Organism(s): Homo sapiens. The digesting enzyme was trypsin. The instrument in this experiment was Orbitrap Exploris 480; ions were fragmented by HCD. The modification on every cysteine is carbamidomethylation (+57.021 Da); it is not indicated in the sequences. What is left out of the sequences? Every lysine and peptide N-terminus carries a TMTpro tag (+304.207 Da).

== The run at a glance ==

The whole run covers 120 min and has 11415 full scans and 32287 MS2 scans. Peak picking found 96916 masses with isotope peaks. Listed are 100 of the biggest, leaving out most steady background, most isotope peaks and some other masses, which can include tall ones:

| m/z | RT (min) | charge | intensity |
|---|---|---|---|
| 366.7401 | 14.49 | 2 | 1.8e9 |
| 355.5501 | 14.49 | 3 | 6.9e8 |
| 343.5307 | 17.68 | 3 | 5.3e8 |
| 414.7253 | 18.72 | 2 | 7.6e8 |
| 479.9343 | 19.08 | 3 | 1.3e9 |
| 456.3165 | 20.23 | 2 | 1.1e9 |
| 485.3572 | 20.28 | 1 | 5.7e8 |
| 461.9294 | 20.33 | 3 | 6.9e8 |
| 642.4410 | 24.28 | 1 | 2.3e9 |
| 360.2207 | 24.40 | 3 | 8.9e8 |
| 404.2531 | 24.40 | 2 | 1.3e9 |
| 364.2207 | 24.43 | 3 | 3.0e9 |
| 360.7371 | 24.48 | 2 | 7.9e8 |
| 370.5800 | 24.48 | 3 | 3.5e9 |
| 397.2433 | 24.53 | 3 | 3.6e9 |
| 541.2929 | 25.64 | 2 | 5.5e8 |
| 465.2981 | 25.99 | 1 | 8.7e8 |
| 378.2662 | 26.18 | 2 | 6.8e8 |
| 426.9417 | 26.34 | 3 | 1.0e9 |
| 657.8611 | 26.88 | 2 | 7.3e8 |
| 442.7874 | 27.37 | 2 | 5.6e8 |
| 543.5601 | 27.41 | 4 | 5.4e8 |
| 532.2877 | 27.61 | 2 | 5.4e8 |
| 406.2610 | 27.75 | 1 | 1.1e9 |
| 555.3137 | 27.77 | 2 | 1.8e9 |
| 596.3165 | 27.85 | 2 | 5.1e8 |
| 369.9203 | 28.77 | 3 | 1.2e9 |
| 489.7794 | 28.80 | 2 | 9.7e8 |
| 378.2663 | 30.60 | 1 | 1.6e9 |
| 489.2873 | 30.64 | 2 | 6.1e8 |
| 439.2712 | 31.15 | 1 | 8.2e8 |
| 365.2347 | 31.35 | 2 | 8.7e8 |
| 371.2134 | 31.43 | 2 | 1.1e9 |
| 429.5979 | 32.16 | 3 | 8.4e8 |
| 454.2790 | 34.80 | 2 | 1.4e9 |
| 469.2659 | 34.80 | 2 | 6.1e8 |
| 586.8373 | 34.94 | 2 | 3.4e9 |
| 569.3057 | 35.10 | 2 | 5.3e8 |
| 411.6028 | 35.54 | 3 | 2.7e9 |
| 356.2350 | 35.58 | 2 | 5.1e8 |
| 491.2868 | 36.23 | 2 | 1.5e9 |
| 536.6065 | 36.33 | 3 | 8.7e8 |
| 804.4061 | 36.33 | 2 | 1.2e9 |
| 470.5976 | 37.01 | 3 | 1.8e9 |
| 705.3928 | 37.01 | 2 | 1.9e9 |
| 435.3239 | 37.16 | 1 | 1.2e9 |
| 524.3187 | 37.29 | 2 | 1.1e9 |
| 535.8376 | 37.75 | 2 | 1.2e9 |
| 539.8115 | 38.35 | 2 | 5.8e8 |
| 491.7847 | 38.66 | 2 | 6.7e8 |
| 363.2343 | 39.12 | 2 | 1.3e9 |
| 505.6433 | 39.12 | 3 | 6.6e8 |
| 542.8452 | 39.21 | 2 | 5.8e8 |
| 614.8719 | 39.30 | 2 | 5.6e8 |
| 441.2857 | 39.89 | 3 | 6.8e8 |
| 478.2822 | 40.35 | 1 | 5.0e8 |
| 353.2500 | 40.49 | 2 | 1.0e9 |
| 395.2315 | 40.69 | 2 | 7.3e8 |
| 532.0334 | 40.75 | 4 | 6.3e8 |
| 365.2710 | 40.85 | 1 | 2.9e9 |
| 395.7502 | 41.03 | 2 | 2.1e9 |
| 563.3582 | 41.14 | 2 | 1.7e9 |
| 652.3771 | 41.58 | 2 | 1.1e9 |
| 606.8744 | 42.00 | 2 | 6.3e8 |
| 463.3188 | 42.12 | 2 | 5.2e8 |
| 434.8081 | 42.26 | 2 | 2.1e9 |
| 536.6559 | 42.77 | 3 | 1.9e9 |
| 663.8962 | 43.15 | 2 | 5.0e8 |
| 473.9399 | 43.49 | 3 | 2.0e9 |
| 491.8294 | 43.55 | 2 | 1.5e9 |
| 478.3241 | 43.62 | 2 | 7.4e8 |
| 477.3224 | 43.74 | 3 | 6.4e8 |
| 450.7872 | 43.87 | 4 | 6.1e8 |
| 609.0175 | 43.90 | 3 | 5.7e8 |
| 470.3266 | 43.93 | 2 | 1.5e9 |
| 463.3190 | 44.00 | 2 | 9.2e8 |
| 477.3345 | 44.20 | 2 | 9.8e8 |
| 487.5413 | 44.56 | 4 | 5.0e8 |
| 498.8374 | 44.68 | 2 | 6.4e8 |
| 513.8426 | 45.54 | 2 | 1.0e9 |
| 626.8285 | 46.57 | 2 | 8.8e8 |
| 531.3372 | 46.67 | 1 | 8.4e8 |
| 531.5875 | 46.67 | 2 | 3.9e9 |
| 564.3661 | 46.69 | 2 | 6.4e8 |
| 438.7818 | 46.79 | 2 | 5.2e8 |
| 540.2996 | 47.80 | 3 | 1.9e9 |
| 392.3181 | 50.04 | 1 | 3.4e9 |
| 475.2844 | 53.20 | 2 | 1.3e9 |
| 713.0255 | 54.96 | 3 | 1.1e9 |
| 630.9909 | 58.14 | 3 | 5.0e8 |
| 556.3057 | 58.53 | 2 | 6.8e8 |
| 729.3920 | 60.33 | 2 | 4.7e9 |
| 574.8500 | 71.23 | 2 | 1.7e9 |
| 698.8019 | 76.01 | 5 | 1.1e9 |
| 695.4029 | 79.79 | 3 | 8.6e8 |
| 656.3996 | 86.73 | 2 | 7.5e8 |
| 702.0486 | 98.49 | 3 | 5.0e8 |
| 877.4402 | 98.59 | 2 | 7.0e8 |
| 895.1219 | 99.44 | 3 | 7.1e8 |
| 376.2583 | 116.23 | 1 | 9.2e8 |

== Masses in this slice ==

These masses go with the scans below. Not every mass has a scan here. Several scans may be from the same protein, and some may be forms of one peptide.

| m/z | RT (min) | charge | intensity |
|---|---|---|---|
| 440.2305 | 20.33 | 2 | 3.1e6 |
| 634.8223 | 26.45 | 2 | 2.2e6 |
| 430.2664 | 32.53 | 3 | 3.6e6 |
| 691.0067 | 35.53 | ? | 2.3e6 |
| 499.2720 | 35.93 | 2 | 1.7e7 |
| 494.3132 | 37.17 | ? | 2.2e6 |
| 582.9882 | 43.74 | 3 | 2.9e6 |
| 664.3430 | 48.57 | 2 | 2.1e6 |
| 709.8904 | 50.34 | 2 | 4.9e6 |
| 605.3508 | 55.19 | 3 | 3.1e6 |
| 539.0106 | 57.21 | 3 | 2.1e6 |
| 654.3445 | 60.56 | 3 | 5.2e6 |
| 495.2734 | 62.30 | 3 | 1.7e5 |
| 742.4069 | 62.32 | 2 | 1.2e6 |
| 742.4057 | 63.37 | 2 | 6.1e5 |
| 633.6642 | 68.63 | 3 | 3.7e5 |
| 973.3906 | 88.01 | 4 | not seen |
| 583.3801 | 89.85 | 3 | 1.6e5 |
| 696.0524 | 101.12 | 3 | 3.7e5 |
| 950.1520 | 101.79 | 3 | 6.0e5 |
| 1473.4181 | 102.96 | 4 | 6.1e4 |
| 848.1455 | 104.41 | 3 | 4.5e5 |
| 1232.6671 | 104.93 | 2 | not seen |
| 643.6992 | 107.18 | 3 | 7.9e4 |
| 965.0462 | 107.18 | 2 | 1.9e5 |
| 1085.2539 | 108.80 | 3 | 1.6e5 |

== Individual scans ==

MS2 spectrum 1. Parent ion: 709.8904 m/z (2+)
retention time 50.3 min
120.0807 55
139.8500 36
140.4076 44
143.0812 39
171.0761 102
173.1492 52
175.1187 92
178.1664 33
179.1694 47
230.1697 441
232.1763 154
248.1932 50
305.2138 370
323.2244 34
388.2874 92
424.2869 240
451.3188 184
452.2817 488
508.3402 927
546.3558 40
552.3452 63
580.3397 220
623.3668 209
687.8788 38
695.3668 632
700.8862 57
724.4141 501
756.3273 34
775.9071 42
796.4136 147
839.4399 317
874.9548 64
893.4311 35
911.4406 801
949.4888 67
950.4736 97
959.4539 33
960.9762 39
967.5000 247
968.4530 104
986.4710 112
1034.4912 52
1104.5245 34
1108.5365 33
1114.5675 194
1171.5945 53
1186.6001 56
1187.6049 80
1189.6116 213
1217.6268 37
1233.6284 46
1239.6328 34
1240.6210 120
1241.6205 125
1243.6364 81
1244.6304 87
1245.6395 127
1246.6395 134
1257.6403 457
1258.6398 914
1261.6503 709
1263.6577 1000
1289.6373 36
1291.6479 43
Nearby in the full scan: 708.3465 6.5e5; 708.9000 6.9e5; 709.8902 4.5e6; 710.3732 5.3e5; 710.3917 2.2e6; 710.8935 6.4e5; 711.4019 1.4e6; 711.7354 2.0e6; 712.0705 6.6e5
Assignments: 120.0807 imm(F) | 305.2138 whole tag | 424.2869 a1 | 451.3188 y1 | 452.2817 b1 | 508.3402 y2 | 552.3452 a2 | 580.3397 b2 | 623.3668 y3 | 695.3668 b3 | 700.8862 prec-H2O^2 | 724.4141 y4 | 796.4136 b4 | 839.4399 y5 | 893.4311 b5-H2O | 911.4406 b5 | 949.4888 y6-H2O | 950.4736 y6-NH3 | 967.5000 y6 | 968.4530 b6
Best hit: FQDTDGK
Certainty: 0.99

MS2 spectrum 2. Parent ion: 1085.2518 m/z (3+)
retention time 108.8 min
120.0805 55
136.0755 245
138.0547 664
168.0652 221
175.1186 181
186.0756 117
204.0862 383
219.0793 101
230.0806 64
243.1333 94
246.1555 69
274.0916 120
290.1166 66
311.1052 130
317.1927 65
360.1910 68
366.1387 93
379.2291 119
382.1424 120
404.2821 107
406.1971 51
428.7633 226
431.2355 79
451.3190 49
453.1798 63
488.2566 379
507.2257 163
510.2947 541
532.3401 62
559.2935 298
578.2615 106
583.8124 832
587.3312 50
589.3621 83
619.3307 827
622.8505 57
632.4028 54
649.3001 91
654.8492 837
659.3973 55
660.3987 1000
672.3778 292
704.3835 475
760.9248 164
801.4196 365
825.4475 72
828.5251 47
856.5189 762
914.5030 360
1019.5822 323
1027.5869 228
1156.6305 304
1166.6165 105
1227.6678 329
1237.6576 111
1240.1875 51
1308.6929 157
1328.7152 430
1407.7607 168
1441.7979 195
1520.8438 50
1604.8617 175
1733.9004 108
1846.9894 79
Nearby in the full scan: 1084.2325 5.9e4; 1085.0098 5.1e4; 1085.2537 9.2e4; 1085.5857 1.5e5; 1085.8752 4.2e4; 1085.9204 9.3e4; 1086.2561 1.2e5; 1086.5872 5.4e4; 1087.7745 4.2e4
Assignments: 136.0755 imm(Y) | 175.1186 y1 | 219.0793 internal M[Oxidation]A | 243.1333 internal LE | 246.1555 y2 | 290.1166 internal M[Oxidation]AA | 311.1052 internal YM[Oxidation] | 317.1927 y3 | 360.1910 internal PVY | 382.1424 internal YM[Oxidation]A | 404.2821 b1 | 406.1971 internal LEY | 431.2355 y4 | 453.1798 internal YM[Oxidation]AA | 488.2566 y5 | 507.2257 internal PVYM[Oxidation] | 532.3401 b3 | 559.2935 y6 | 578.2615 internal PVYM[Oxidation]A | 589.3621 b4 | 632.4028 a5 | 649.3001 internal PVYM[Oxidation]AA | 660.3987 b5 | 672.3778 y7 | 801.4196 y8 | 828.5251 a7 | 856.5189 b7 | 914.5030 y9 | 1019.5822 b8 | 1027.5869 y10 | 1156.6305 y11 | 1166.6165 b9 | 1227.6678 y12 | 1237.6576 b10 | 1308.6929 b11 | 1328.7152 y13 | 1407.7607 b12 | 1441.7979 y14 | 1520.8438 b13 | 1604.8617 y15 | 1733.9004 y16 | 1846.9894 y17
Best hit: VGAGAPVYM[Oxidation]AAVLEYLTAEILELAGNAAR
Certainty: 0.99

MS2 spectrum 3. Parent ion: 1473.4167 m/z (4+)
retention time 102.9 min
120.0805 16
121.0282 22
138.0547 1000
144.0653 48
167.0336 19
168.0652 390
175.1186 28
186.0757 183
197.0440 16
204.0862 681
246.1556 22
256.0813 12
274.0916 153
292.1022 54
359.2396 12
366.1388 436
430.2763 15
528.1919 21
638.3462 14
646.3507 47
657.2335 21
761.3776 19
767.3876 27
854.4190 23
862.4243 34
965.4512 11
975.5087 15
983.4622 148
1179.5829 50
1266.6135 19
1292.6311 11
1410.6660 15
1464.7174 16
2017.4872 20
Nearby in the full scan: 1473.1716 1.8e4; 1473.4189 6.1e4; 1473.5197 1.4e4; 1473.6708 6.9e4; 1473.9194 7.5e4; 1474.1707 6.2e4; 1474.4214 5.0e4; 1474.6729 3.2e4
Assignments: nothing assigned
Best hit: unassigned

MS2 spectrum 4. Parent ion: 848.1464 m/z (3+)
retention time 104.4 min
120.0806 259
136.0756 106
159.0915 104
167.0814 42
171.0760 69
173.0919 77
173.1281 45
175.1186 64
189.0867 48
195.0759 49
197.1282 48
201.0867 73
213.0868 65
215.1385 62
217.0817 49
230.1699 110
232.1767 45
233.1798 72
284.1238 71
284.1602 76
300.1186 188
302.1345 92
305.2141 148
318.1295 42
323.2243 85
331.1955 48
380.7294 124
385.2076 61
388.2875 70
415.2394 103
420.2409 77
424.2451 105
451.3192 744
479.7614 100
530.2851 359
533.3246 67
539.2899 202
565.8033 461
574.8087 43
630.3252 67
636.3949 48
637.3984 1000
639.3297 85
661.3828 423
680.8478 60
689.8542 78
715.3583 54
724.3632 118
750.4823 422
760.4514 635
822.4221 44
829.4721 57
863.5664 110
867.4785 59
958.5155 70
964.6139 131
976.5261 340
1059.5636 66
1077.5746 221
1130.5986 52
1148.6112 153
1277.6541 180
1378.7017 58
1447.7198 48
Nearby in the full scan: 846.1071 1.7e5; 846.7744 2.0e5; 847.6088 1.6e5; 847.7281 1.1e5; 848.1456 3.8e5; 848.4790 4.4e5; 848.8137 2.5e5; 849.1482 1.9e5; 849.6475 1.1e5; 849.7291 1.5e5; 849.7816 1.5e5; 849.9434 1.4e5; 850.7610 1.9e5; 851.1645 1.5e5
Assignments: 159.0915 imm(W) | 171.0760 internal TS-H2O | 173.0919 internal TA | 189.0867 internal TS | 197.1282 internal LT-H2O | 201.0867 internal AE | 215.1385 internal LT | 217.0817 internal SE | 284.1238 internal ETA-H2O | 300.1186 internal SET-H2O | 302.1345 internal ETA | 305.2141 whole tag | 318.1295 internal SET | 420.2409 b1 | 451.3192 y1 | 533.3246 b2 | 637.3984 y2 | 661.3828 b3 | 750.4823 y3 | 760.4514 b4 | 829.4721 b5-H2O | 863.5664 y4 | 958.5155 b6-H2O | 964.6139 y5 | 976.5261 b6 | 1059.5636 b7-H2O | 1077.5746 b7 | 1130.5986 b8-H2O | 1148.6112 b8 | 1277.6541 b9 | 1378.7017 b10 | 1447.7198 b11-H2O
Best hit: DLQVSETAETSLTLLWK
Certainty: 0.99

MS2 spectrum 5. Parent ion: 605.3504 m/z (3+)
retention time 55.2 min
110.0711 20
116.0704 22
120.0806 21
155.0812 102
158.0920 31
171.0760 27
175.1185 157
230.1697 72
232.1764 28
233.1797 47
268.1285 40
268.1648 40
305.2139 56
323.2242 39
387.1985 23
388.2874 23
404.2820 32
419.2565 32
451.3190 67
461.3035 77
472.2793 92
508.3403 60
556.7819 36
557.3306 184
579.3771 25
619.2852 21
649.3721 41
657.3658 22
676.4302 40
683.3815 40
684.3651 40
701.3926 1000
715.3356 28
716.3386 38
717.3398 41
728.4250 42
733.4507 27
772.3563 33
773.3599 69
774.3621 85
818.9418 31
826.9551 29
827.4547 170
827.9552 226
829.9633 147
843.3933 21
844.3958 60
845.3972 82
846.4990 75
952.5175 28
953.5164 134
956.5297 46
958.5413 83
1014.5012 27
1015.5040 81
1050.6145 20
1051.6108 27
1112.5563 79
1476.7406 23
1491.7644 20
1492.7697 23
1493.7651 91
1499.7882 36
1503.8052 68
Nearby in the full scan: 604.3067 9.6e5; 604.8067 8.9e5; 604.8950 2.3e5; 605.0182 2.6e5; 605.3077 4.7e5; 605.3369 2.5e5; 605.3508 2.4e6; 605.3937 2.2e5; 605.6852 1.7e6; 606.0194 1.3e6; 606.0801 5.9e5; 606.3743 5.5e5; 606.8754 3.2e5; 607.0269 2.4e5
Assignments: 120.0806 imm(F) | 158.0920 y1-NH3 | 175.1185 y1 | 305.2139 whole tag | 387.1985 y3-NH3 | 419.2565 b1 | 557.3306 b4^2 | 649.3721 b6^2 | 683.3815 y6-H2O | 684.3651 y6-NH3 | 701.3926 y6
Best hit: NKFDPSLTQR
Certainty: 0.90

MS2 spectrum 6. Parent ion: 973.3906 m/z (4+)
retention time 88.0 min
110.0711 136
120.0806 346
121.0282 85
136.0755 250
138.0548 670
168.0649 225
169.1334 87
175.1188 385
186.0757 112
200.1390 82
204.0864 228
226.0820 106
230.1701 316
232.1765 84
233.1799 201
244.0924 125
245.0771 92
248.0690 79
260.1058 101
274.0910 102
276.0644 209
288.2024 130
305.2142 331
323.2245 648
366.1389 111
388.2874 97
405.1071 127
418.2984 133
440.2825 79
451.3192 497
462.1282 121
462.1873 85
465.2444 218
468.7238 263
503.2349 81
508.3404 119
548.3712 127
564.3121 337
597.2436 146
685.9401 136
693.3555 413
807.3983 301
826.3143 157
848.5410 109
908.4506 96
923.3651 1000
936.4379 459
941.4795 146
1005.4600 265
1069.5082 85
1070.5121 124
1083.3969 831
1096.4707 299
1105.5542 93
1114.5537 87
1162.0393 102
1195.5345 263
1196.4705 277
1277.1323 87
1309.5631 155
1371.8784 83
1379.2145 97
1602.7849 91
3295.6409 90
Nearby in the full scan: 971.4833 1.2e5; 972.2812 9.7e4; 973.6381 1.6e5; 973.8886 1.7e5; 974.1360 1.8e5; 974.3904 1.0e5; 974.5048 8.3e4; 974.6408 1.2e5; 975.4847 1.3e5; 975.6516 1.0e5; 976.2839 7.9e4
Assignments: 120.0806 imm(F) | 175.1188 y1 | 226.0820 internal EN-H2O | 244.0924 internal EN | 245.0771 internal DE | 248.0690 internal CS | 260.1058 internal CV | 276.0644 internal CD | 305.2142 whole tag | 405.1071 internal CDE | 462.1282 internal CDEG | 462.1873 y7^2 | 465.2444 b1 | 564.3121 b2 | 597.2436 y4 | 693.3555 b3 | 807.3983 b4 | 826.3143 y6 | 908.4506 a5 | 923.3651 y7 | 936.4379 b5 | 1083.3969 y8 | 1096.4707 b6 | 1195.5345 b7 | 1196.4705 y9 | 1309.5631 y10
Best hit: CVENECVCDEGFTGEDCSELICPNDCFDR
Certainty: 0.99

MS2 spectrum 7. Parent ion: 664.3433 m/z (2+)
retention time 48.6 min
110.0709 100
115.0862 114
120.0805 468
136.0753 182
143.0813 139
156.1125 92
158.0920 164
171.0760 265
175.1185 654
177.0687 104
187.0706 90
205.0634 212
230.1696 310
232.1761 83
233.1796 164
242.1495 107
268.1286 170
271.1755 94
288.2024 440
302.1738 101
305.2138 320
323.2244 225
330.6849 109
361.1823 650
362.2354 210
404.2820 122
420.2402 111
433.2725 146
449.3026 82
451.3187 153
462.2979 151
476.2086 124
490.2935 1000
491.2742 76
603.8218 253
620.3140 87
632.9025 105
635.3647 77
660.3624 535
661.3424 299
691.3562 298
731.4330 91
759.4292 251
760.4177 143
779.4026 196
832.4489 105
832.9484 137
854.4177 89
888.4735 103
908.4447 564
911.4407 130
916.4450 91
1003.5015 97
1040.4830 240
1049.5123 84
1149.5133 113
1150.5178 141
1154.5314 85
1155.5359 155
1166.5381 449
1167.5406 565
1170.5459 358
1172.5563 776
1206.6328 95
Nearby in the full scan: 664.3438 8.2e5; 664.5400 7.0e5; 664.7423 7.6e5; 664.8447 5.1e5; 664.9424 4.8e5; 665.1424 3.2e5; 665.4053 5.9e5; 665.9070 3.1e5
Assignments: 136.0753 imm(Y) | 158.0920 y1-NH3 | 175.1185 y1 | 271.1755 y2-NH3 | 288.2024 y2 | 305.2138 whole tag | 420.2402 b1 | 620.3140 b3 | 691.3562 b4 | 779.4026 y7 | 854.4177 b5 | 908.4447 y8 | 911.4407 b6 | 1040.4830 b7
Best hit: DEAAYGELR
Certainty: 0.99

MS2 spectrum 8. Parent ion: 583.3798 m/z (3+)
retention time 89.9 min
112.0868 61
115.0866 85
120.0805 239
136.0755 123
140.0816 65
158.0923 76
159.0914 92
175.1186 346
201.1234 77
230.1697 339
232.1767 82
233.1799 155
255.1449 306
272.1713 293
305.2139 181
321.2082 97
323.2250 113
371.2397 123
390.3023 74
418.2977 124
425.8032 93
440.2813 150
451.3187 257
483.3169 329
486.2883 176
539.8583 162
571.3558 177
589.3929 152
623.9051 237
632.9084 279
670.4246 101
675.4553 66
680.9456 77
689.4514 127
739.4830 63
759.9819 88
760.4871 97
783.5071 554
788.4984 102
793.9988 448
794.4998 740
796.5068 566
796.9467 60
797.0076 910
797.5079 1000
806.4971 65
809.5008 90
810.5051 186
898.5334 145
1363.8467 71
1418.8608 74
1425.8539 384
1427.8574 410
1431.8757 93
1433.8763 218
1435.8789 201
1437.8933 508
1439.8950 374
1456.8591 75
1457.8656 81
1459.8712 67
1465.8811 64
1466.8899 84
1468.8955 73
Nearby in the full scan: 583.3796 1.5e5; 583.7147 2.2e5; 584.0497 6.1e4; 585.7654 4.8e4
Assignments: 112.0868 imm(R-NH3) | 158.0923 y1-NH3 | 175.1186 y1 | 255.1449 y2-NH3 | 272.1713 y2 | 305.2139 whole tag | 371.2397 y3 | 390.3023 a1 | 418.2977 b1 | 425.8032 b2^2 | 483.3169 b3^2 | 539.8583 b4^2 | 571.3558 y5 | 589.3929 b5^2 | 623.9051 b6-H2O^2 | 632.9084 b6^2 | 670.4246 y6 | 689.4514 b7^2 | 760.4871 internal KDIV | 783.5071 y7 | 898.5334 y8
Best hit: LKDIVSLVPR
Certainty: 0.99

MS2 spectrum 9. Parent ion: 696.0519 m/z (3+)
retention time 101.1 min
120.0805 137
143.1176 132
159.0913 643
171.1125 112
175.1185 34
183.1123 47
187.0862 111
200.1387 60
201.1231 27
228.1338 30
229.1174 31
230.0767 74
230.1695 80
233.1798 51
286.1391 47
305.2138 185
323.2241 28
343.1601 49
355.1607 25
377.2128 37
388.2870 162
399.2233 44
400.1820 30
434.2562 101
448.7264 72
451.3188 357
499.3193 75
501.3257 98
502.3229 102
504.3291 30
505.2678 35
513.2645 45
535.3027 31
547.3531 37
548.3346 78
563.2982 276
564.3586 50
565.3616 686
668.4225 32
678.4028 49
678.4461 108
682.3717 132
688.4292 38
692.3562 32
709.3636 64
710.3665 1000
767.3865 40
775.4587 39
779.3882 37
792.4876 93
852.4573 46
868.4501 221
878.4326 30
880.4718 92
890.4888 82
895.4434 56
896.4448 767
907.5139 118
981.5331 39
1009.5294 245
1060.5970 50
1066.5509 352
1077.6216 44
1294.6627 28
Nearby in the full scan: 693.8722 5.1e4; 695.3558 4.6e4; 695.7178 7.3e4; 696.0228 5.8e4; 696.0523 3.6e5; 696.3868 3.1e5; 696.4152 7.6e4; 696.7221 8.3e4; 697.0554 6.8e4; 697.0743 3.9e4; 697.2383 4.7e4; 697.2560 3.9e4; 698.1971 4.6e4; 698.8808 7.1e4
Assignments: 120.0805 imm(F) | 143.1176 internal LG-CO | 159.0913 imm(W) | 171.1125 internal LG | 200.1387 internal NL-CO | 201.1231 internal LD-CO | 228.1338 internal NL | 229.1174 internal LD | 230.0767 internal DN | 286.1391 internal GLD | 305.2138 whole tag | 343.1601 internal LDN | 399.2233 internal LGLD | 400.1820 internal GLDN | 434.2562 b1 | 451.3188 y1 | 535.3027 a2 | 547.3531 y2-H2O | 548.3346 y2-NH3 | 563.2982 b2 | 565.3616 y2 | 678.4461 y3 | 682.3717 a3 | 692.3562 b3-H2O | 710.3665 b3 | 775.4587 y4-NH3 | 792.4876 y4 | 868.4501 a4 | 878.4326 b4-H2O | 890.4888 y5-NH3 | 896.4448 b4 | 907.5139 y5 | 981.5331 a5 | 1009.5294 b5 | 1060.5970 y7-NH3 | 1066.5509 b6 | 1077.6216 y7 | 1294.6627 b8
Best hit: EEFWLGLDNLNK
Certainty: 0.99

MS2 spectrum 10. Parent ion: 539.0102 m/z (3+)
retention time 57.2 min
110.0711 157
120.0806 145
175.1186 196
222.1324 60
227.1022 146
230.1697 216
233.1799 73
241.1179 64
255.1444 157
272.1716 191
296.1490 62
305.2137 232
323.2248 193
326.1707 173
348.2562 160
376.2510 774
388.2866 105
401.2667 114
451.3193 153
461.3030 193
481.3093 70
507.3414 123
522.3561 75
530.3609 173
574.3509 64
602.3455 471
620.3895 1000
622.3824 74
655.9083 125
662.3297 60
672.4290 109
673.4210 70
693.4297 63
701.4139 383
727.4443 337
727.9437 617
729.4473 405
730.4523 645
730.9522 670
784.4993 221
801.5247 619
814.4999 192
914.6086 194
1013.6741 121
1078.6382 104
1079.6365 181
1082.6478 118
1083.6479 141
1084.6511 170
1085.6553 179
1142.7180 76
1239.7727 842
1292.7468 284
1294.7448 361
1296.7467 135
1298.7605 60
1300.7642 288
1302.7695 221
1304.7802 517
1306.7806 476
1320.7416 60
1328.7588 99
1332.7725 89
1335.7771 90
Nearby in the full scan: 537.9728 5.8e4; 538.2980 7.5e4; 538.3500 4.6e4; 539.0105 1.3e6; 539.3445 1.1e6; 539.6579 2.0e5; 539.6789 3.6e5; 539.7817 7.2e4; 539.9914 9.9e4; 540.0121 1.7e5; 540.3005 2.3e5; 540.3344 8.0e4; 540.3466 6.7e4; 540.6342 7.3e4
Assignments: 175.1186 y1 | 227.1022 internal PE | 255.1444 y2-NH3 | 272.1716 y2 | 305.2137 whole tag | 326.1707 internal PEV | 348.2562 a1 | 376.2510 b1 | 401.2667 y4^2 | 507.3414 y6^2 | 530.3609 internal PK | 574.3509 a3 | 602.3455 b3 | 620.3895 y8^2 | 672.4290 b7^2 | 673.4210 a4 | 701.4139 b4 | 784.4993 y4-NH3 | 801.5247 y4 | 814.4999 b5 | 914.6086 y5 | 1013.6741 y6 | 1142.7180 y7 | 1239.7727 y8
Best hit: APEVLPKPR
Certainty: 0.99

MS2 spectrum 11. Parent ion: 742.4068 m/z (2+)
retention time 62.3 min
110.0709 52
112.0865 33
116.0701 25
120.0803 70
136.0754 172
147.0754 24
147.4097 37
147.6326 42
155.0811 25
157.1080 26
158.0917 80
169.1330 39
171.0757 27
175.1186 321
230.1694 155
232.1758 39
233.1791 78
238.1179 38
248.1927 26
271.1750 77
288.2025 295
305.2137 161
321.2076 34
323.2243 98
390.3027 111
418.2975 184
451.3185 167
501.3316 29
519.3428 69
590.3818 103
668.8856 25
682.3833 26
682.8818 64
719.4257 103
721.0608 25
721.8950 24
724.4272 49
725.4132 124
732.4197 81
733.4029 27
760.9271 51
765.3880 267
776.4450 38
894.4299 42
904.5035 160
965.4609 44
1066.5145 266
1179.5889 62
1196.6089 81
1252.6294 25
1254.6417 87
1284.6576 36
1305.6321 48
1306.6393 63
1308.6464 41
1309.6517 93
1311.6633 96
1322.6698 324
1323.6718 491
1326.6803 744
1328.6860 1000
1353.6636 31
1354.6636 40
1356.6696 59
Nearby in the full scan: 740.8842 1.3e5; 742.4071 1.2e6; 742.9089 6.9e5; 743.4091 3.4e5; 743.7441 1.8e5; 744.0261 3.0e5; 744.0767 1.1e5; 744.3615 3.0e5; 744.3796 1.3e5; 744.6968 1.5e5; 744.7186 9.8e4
Assignments: 112.0865 imm(R-NH3) | 136.0754 imm(Y) | 157.1080 y1-H2O | 158.0917 y1-NH3 | 175.1186 y1 | 271.1750 y2-NH3 | 288.2025 y2 | 305.2137 whole tag | 390.3027 a1 | 418.2975 b1 | 501.3316 b2-H2O | 519.3428 b2 | 590.3818 b3 | 719.4257 b4 | 733.4029 prec-H2O^2 | 765.3880 y6 | 776.4450 b5 | 894.4299 y7 | 904.5035 b6 | 965.4609 y8 | 1066.5145 y9 | 1179.5889 b8-NH3 | 1196.6089 b8
Best hit: ITAQ[Deamidated]GQYELR
Certainty: 0.99

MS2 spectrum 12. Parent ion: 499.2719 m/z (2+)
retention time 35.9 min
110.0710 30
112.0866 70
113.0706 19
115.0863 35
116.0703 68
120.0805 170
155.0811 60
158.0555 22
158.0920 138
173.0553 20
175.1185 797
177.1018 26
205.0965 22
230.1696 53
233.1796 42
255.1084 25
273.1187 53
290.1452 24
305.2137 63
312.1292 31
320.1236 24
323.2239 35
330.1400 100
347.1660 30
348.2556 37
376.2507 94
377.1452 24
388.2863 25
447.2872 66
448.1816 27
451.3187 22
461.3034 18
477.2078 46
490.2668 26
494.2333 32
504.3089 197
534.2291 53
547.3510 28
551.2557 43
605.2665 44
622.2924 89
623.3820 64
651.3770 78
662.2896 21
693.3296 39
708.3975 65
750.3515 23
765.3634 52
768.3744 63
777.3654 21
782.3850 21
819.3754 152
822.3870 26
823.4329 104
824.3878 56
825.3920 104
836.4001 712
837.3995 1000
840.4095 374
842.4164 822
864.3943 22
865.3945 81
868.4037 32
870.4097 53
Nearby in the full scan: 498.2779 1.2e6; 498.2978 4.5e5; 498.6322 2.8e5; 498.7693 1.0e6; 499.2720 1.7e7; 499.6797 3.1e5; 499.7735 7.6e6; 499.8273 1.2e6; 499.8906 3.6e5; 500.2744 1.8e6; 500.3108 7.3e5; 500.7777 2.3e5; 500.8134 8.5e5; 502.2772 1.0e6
Assignments: 112.0866 imm(R-NH3) | 120.0805 imm(F) | 158.0920 y1-NH3 | 175.1185 y1 | 273.1187 y2-NH3 | 290.1452 y2 | 305.2137 whole tag | 320.1236 internal FGD | 330.1400 y3-NH3 | 347.1660 y3 | 348.2556 a1 | 376.2507 b1 | 377.1452 internal GFGD | 447.2872 b2 | 477.2078 y4-NH3 | 490.2668 prec-H2O^2 | 494.2333 y4 | 504.3089 b3 | 534.2291 y5-NH3 | 551.2557 y5 | 605.2665 y6-NH3 | 622.2924 y6 | 623.3820 a4 | 651.3770 b4 | 708.3975 b5
Best hit: AAGFGDR
Certainty: 0.99

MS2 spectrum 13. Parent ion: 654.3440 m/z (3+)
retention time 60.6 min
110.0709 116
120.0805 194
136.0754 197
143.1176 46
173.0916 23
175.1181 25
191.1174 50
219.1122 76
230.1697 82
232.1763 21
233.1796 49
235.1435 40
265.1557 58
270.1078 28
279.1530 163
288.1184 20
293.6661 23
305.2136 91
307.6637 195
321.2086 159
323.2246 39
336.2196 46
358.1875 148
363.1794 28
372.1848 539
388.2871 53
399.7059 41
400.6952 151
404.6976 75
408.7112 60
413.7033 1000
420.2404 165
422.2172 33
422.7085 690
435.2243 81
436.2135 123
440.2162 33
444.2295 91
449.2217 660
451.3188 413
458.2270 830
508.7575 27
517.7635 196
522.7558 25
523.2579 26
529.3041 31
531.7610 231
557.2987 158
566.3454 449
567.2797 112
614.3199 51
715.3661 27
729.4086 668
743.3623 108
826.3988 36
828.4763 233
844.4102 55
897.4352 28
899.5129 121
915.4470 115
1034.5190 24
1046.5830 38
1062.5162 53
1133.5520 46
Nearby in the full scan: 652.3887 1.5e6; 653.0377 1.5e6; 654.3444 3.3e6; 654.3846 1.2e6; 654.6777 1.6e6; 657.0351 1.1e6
Assignments: 110.0709 imm(H) | 120.0805 imm(F) | 136.0754 imm(Y) | 173.0916 internal TA | 191.1174 internal AF-CO | 219.1122 internal AF | 270.1078 internal GET-H2O | 279.1530 b2^2 | 288.1184 internal GET | 305.2136 whole tag | 307.6637 b3^2 | 363.1794 b4-H2O^2 | 372.1848 b4^2 | 413.7033 b5-H2O^2 | 420.2404 b1 | 422.7085 b5^2 | 449.2217 b6-H2O^2 | 451.3188 y1 | 458.2270 b6^2 | 522.7558 b7-H2O^2 | 523.2579 b7-H2O^2 13C | 529.3041 a2 | 531.7610 b7^2 | 557.2987 b2 | 566.3454 y2 | 567.2797 b8^2 | 614.3199 b3 | 715.3661 a4 | 729.4086 y3 | 743.3623 b4 | 826.3988 b5-H2O | 828.4763 y4 | 844.4102 b5 | 897.4352 b6-H2O | 899.5129 y5 | 915.4470 b6 | 1034.5190 a7 | 1046.5830 y6 | 1062.5162 b7 | 1133.5520 b8
Best hit: DHGETAFAVYDK
Certainty: 0.99

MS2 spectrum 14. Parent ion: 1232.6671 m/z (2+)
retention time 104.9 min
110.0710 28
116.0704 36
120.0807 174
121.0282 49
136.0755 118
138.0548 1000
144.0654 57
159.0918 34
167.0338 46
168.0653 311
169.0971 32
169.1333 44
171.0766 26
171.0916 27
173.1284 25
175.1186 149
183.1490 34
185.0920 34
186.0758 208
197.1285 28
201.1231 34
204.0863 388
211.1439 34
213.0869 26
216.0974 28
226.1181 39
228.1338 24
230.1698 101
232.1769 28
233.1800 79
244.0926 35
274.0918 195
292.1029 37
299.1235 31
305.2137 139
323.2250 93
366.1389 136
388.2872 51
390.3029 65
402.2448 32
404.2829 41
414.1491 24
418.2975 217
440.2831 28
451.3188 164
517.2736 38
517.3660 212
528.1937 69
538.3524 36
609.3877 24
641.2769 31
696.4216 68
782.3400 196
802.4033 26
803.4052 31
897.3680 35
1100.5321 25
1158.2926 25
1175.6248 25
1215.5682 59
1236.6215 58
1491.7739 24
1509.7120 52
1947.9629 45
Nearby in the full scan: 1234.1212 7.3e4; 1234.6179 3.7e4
Assignments: 136.0755 imm(Y) | 175.1186 y1 | 305.2137 whole tag | 390.3029 a1 | 418.2975 b1 | 517.3660 b2 | 782.3400 y7 | 897.3680 y8 | 1236.6215 y11 | 1509.7120 y14 | 1947.9629 y18
Best hit: LVPLLDTGDIIIDGGNSEYR
Certainty: 0.80

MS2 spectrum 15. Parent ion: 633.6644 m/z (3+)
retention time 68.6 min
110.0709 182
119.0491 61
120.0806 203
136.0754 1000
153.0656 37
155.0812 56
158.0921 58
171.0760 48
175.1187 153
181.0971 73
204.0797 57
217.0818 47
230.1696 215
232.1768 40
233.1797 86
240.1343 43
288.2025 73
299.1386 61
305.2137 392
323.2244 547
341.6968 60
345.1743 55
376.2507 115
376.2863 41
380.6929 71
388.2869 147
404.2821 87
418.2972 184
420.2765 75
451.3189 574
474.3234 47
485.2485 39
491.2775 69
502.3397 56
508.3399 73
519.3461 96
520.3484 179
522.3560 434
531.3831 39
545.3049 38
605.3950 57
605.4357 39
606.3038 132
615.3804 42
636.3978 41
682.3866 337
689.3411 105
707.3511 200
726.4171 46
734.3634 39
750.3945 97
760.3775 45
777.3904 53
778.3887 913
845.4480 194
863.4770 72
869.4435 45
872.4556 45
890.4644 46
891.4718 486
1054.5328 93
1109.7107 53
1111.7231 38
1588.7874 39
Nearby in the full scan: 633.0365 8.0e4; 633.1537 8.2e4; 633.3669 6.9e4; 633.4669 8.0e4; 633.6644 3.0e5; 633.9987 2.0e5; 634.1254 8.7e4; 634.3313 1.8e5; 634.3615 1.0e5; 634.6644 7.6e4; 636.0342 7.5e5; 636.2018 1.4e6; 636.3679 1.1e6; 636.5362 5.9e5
Assignments: 136.0754 imm(Y) | 305.2137 whole tag | 341.6968 y3^2 | 376.2507 b1 | 451.3189 y1 | 522.3560 y2 | 682.3866 y3 | 689.3411 y9-NH3^2 | 845.4480 y4 | 863.4770 a6 | 891.4718 b6 | 1054.5328 b7
Best hit: AEDTAVYYCAK
Certainty: 0.98

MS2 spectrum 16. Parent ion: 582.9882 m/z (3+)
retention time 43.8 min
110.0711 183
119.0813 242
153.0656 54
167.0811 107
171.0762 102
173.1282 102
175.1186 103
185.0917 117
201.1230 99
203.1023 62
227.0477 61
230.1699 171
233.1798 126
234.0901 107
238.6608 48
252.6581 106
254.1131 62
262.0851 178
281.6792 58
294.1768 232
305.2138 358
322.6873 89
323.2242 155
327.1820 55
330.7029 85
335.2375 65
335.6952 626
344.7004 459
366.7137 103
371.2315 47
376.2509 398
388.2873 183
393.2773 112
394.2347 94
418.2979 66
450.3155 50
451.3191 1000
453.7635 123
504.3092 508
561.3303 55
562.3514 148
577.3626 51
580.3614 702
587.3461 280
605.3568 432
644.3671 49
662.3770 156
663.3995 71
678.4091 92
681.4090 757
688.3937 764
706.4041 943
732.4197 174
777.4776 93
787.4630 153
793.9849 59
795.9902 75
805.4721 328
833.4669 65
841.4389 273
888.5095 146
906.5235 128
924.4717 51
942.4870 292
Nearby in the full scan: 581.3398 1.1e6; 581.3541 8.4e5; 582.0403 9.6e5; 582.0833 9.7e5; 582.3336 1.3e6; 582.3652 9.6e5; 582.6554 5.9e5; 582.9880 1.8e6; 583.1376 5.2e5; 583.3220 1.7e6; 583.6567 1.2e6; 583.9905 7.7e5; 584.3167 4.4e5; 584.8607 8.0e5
Assignments: 173.1282 internal TV-CO | 185.0917 internal TT-H2O | 201.1230 internal TV | 203.1023 internal TT | 234.0901 internal TC-CO | 262.0851 internal TC | 281.6792 y2-H2O^2 | 305.2138 whole tag | 376.2509 b1 | 451.3191 y1 | 504.3092 b2 | 562.3514 y2-H2O | 577.3626 a3 | 580.3614 y2 | 587.3461 b3-H2O | 605.3568 b3 | 663.3995 y3-H2O | 678.4091 a4 | 681.4090 y3 | 688.3937 b4-H2O | 706.4041 b4 | 777.4776 a5 | 787.4630 b5-H2O | 805.4721 b5 | 841.4389 y4 | 888.5095 b6-H2O | 906.5235 b6 | 924.4717 y5-H2O | 942.4870 y5
Best hit: AQTTVTCTEK
Certainty: 0.99

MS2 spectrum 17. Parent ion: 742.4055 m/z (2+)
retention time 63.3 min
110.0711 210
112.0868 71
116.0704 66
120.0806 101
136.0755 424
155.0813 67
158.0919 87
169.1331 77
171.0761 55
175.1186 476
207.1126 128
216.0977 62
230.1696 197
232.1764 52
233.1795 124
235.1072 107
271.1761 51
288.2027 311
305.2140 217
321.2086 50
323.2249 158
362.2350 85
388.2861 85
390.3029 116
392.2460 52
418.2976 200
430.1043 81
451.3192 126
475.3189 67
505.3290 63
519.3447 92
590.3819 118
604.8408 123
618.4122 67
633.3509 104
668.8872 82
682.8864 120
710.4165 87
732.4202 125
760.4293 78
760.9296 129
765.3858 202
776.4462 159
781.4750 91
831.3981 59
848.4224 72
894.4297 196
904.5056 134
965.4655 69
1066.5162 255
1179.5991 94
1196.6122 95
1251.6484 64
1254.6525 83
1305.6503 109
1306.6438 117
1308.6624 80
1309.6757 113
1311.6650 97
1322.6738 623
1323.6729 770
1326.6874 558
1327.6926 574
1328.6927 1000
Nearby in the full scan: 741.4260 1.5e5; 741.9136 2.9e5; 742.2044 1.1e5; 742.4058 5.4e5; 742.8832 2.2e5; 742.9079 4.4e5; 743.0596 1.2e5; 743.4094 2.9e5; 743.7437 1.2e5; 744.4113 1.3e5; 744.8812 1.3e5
The same precursor as scan 11. The peaks in common include that scan's b6, b8, y1, y2, y6, y7, y8 and y9.
Assignments: 112.0868 imm(R-NH3) | 136.0755 imm(Y) | 158.0919 y1-NH3 | 175.1186 y1 | 271.1761 y2-NH3 | 288.2027 y2 | 305.2140 whole tag | 390.3029 a1 | 418.2976 b1 | 519.3447 b2 | 590.3819 b3 | 765.3858 y6 | 776.4462 b5 | 894.4297 y7 | 904.5056 b6 | 965.4655 y8 | 1066.5162 y9 | 1196.6122 b8
Best hit: ITAQ[Deamidated]GQYELR
Certainty: 0.99

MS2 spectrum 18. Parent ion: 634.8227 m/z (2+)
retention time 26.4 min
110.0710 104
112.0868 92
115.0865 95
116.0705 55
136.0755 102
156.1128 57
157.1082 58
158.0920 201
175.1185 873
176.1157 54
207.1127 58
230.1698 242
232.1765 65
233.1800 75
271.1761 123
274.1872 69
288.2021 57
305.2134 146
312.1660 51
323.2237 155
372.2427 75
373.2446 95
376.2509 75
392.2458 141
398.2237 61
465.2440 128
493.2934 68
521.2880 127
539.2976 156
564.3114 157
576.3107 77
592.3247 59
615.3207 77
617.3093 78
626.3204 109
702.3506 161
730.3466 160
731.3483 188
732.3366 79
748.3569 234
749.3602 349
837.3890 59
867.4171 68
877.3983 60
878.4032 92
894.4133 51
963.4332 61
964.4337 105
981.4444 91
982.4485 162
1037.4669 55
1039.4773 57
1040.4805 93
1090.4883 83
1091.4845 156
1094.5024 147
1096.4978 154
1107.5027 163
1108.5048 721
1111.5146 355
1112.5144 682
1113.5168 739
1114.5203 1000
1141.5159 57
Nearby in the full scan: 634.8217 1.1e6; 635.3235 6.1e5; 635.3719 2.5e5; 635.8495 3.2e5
Assignments: 112.0868 imm(R-NH3) | 157.1082 y1-H2O | 158.0920 y1-NH3 | 175.1185 y1 | 271.1761 y2-NH3 | 288.2021 y2 | 305.2134 whole tag | 392.2458 b1 | 493.2934 a2 | 521.2880 b2 | 576.3107 y6 | 615.3207 y7-H2O | 730.3466 y8-H2O | 748.3569 y8 | 837.3890 b6 | 877.3983 y9 | 894.4133 b7 | 963.4332 b8-H2O | 981.4444 b8
Best hit: SEN[Deamidated]GGSGSLR
Certainty: 0.90

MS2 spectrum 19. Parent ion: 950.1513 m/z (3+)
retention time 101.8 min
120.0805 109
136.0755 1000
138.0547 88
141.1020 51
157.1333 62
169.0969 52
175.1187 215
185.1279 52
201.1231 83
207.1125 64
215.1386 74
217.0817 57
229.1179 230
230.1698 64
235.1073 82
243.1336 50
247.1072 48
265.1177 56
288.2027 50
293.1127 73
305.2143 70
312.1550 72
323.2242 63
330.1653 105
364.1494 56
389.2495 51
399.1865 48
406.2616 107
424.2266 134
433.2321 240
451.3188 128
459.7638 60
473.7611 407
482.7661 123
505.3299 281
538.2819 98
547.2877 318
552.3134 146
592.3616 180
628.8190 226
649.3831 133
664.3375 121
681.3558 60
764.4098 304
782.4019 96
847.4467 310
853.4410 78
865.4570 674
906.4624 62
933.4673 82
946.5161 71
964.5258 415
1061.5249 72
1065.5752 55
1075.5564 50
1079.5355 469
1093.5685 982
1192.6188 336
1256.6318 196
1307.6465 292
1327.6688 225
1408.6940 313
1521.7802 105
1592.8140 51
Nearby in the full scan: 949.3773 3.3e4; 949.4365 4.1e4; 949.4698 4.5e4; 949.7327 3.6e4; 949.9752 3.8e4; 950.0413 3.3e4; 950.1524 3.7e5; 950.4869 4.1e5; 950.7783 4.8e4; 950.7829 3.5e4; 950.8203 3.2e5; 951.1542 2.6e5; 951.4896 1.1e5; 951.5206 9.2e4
Assignments: 136.0755 imm(Y) | 141.1020 internal PA-CO | 157.1333 internal AL-CO | 169.0969 internal PA | 175.1187 y1 | 185.1279 internal AL | 201.1231 internal TV | 207.1125 internal YA-CO | 215.1386 internal LT | 217.0817 internal N[Deamidated]T | 229.1179 internal VE | 235.1073 internal YA | 243.1336 internal LE | 247.1072 internal YT-H2O | 265.1177 internal YT | 288.2027 y2 | 293.1127 internal EY | 305.2143 whole tag | 312.1550 internal TVE-H2O | 330.1653 internal TVE | 364.1494 internal EYA | 389.2495 y3 | 399.1865 internal EPAT | 406.2616 b1 | 505.3299 b2 | 552.3134 y4 | 592.3616 b3 | 649.3831 b4 | 681.3558 y5 | 764.4098 b5 | 782.4019 y6 | 847.4467 b6-H2O | 853.4410 y7 | 865.4570 b6 | 933.4673 y8-NH3 | 946.5161 b7-H2O | 964.5258 b7 | 1061.5249 y9-H2O | 1065.5752 a8 | 1075.5564 b8-H2O | 1079.5355 y9 | 1093.5685 b8 | 1192.6188 y10 | 1256.6318 b9 | 1307.6465 y11 | 1327.6688 b10 | 1408.6940 y12 | 1521.7802 y13 | 1592.8140 y14
Best hit: TVSGN[Deamidated]TVEYALTDLEPATEYTLR
Certainty: 0.99

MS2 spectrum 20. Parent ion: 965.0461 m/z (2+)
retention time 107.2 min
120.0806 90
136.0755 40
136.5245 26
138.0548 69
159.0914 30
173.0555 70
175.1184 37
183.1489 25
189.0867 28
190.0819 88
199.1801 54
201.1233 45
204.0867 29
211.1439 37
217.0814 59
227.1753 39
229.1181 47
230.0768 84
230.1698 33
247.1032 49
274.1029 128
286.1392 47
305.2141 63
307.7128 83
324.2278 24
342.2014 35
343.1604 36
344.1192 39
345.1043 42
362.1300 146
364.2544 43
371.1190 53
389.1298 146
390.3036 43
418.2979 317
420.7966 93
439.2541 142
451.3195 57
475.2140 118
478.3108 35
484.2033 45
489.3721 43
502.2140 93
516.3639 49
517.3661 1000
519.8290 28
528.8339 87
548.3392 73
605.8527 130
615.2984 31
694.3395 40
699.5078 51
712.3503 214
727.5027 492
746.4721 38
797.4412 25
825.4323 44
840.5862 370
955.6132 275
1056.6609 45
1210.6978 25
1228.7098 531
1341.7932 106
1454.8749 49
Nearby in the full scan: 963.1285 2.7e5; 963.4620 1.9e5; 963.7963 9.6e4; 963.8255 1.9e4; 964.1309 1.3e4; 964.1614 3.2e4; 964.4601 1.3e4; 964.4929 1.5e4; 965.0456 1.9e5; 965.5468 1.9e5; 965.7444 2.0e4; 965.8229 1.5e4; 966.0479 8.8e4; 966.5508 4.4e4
Assignments: 173.0555 y2-NH3 | 183.1489 internal PL-CO | 189.0867 internal DT-CO | 190.0819 y2 | 199.1801 internal LL-CO | 201.1233 internal LD-CO | 211.1439 internal PL | 217.0814 internal DT | 227.1753 internal LL | 229.1181 internal LD | 230.0768 y3-NH3 | 247.1032 y3 | 274.1029 internal DTG | 286.1392 internal GDI | 305.2141 whole tag | 324.2278 internal PLL | 342.2014 internal LLD | 343.1604 internal IDGG | 344.1192 y4-H2O | 345.1043 y4-NH3 | 362.1300 y4 | 389.1298 internal DTGD | 390.3036 a1 | 418.2979 b1 | 439.2541 internal PLLD | 475.2140 y5 | 489.3721 a2 | 517.3661 b2 | 699.5078 a4 | 727.5027 b4 | 840.5862 b5 | 955.6132 b6 | 1056.6609 b7 | 1210.6978 b9-H2O | 1228.7098 b9 | 1341.7932 b10 | 1454.8749 b11
Best hit: LVPLLDTGDIIIDGGN
Certainty: 0.99

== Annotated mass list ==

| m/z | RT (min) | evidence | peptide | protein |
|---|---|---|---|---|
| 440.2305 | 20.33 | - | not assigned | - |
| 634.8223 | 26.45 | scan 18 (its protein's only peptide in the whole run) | SEN[Deamidated]GGSGSLR | FCHO2 (rests on one peptide) |
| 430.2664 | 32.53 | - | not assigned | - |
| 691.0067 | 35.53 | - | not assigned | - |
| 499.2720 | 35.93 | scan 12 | AAGFGDR | TNC |
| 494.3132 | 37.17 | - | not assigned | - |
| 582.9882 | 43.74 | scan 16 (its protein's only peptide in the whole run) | AQTTVTCTEK | CFHR3 (rests on one peptide) |
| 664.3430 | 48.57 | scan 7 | DEAAYGELR | PSME2 |
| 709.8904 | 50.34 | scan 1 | FQDTDGK | PGD |
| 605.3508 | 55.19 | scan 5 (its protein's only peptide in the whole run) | NKFDPSLTQR | SERPINF2 (rests on one peptide) |
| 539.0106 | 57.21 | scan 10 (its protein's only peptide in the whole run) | APEVLPKPR | COX6C (rests on one peptide) |
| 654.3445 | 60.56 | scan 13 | DHGETAFAVYDK | TNC |
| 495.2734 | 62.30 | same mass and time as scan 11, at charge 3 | ITAQ[Deamidated]GQYELR | TNC |
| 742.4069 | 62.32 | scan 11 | ITAQ[Deamidated]GQYELR | TNC |
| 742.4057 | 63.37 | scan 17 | ITAQ[Deamidated]GQYELR | TNC |
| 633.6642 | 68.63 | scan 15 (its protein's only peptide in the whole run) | AEDTAVYYCAK | IGHV3-23 (or a close relative) (rests on one peptide) |
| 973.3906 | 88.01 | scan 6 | CVENECVCDEGFTGEDCSELICPNDCFDR | TNC |
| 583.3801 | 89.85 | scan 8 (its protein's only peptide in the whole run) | LKDIVSLVPR | ACSL3 (rests on one peptide) |
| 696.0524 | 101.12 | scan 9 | EEFWLGLDNLNK | TNC |
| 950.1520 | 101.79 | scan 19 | TVSGN[Deamidated]TVEYALTDLEPATEYTLR | TNC |
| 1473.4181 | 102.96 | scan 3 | not assigned | - |
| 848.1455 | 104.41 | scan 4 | DLQVSETAETSLTLLWK | TNC |
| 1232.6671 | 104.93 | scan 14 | LVPLLDTGDIIIDGGNSEYR (uncertain) | PGD, if the peptide is right |
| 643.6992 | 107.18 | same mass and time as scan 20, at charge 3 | LVPLLDTGDIIIDGGN | PGD |
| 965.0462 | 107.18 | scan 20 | LVPLLDTGDIIIDGGN | PGD |
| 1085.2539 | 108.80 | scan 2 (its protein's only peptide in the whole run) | VGAGAPVYM[Oxidation]AAVLEYLTAEILELAGNAAR | H2AC18 (or a close relative) (rests on one peptide) |

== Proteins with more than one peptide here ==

- Scans 1 and 20: 2 peptides of 6-phosphogluconate dehydrogenase, decarboxylating (PGD, P52209). These scans cover residues 88-103 and 242-248 of its 483 residues. Scan 14 may belong here too.
- Scans 4, 6, 9, 11, 12, 13, 17 and 19: 7 peptides of Tenascin (TNC, P24821). These scans cover residues 294-322, 990-1006, 1844-1866, 2044-2050, 2052-2073 and 2078-2089 of its 2201 residues.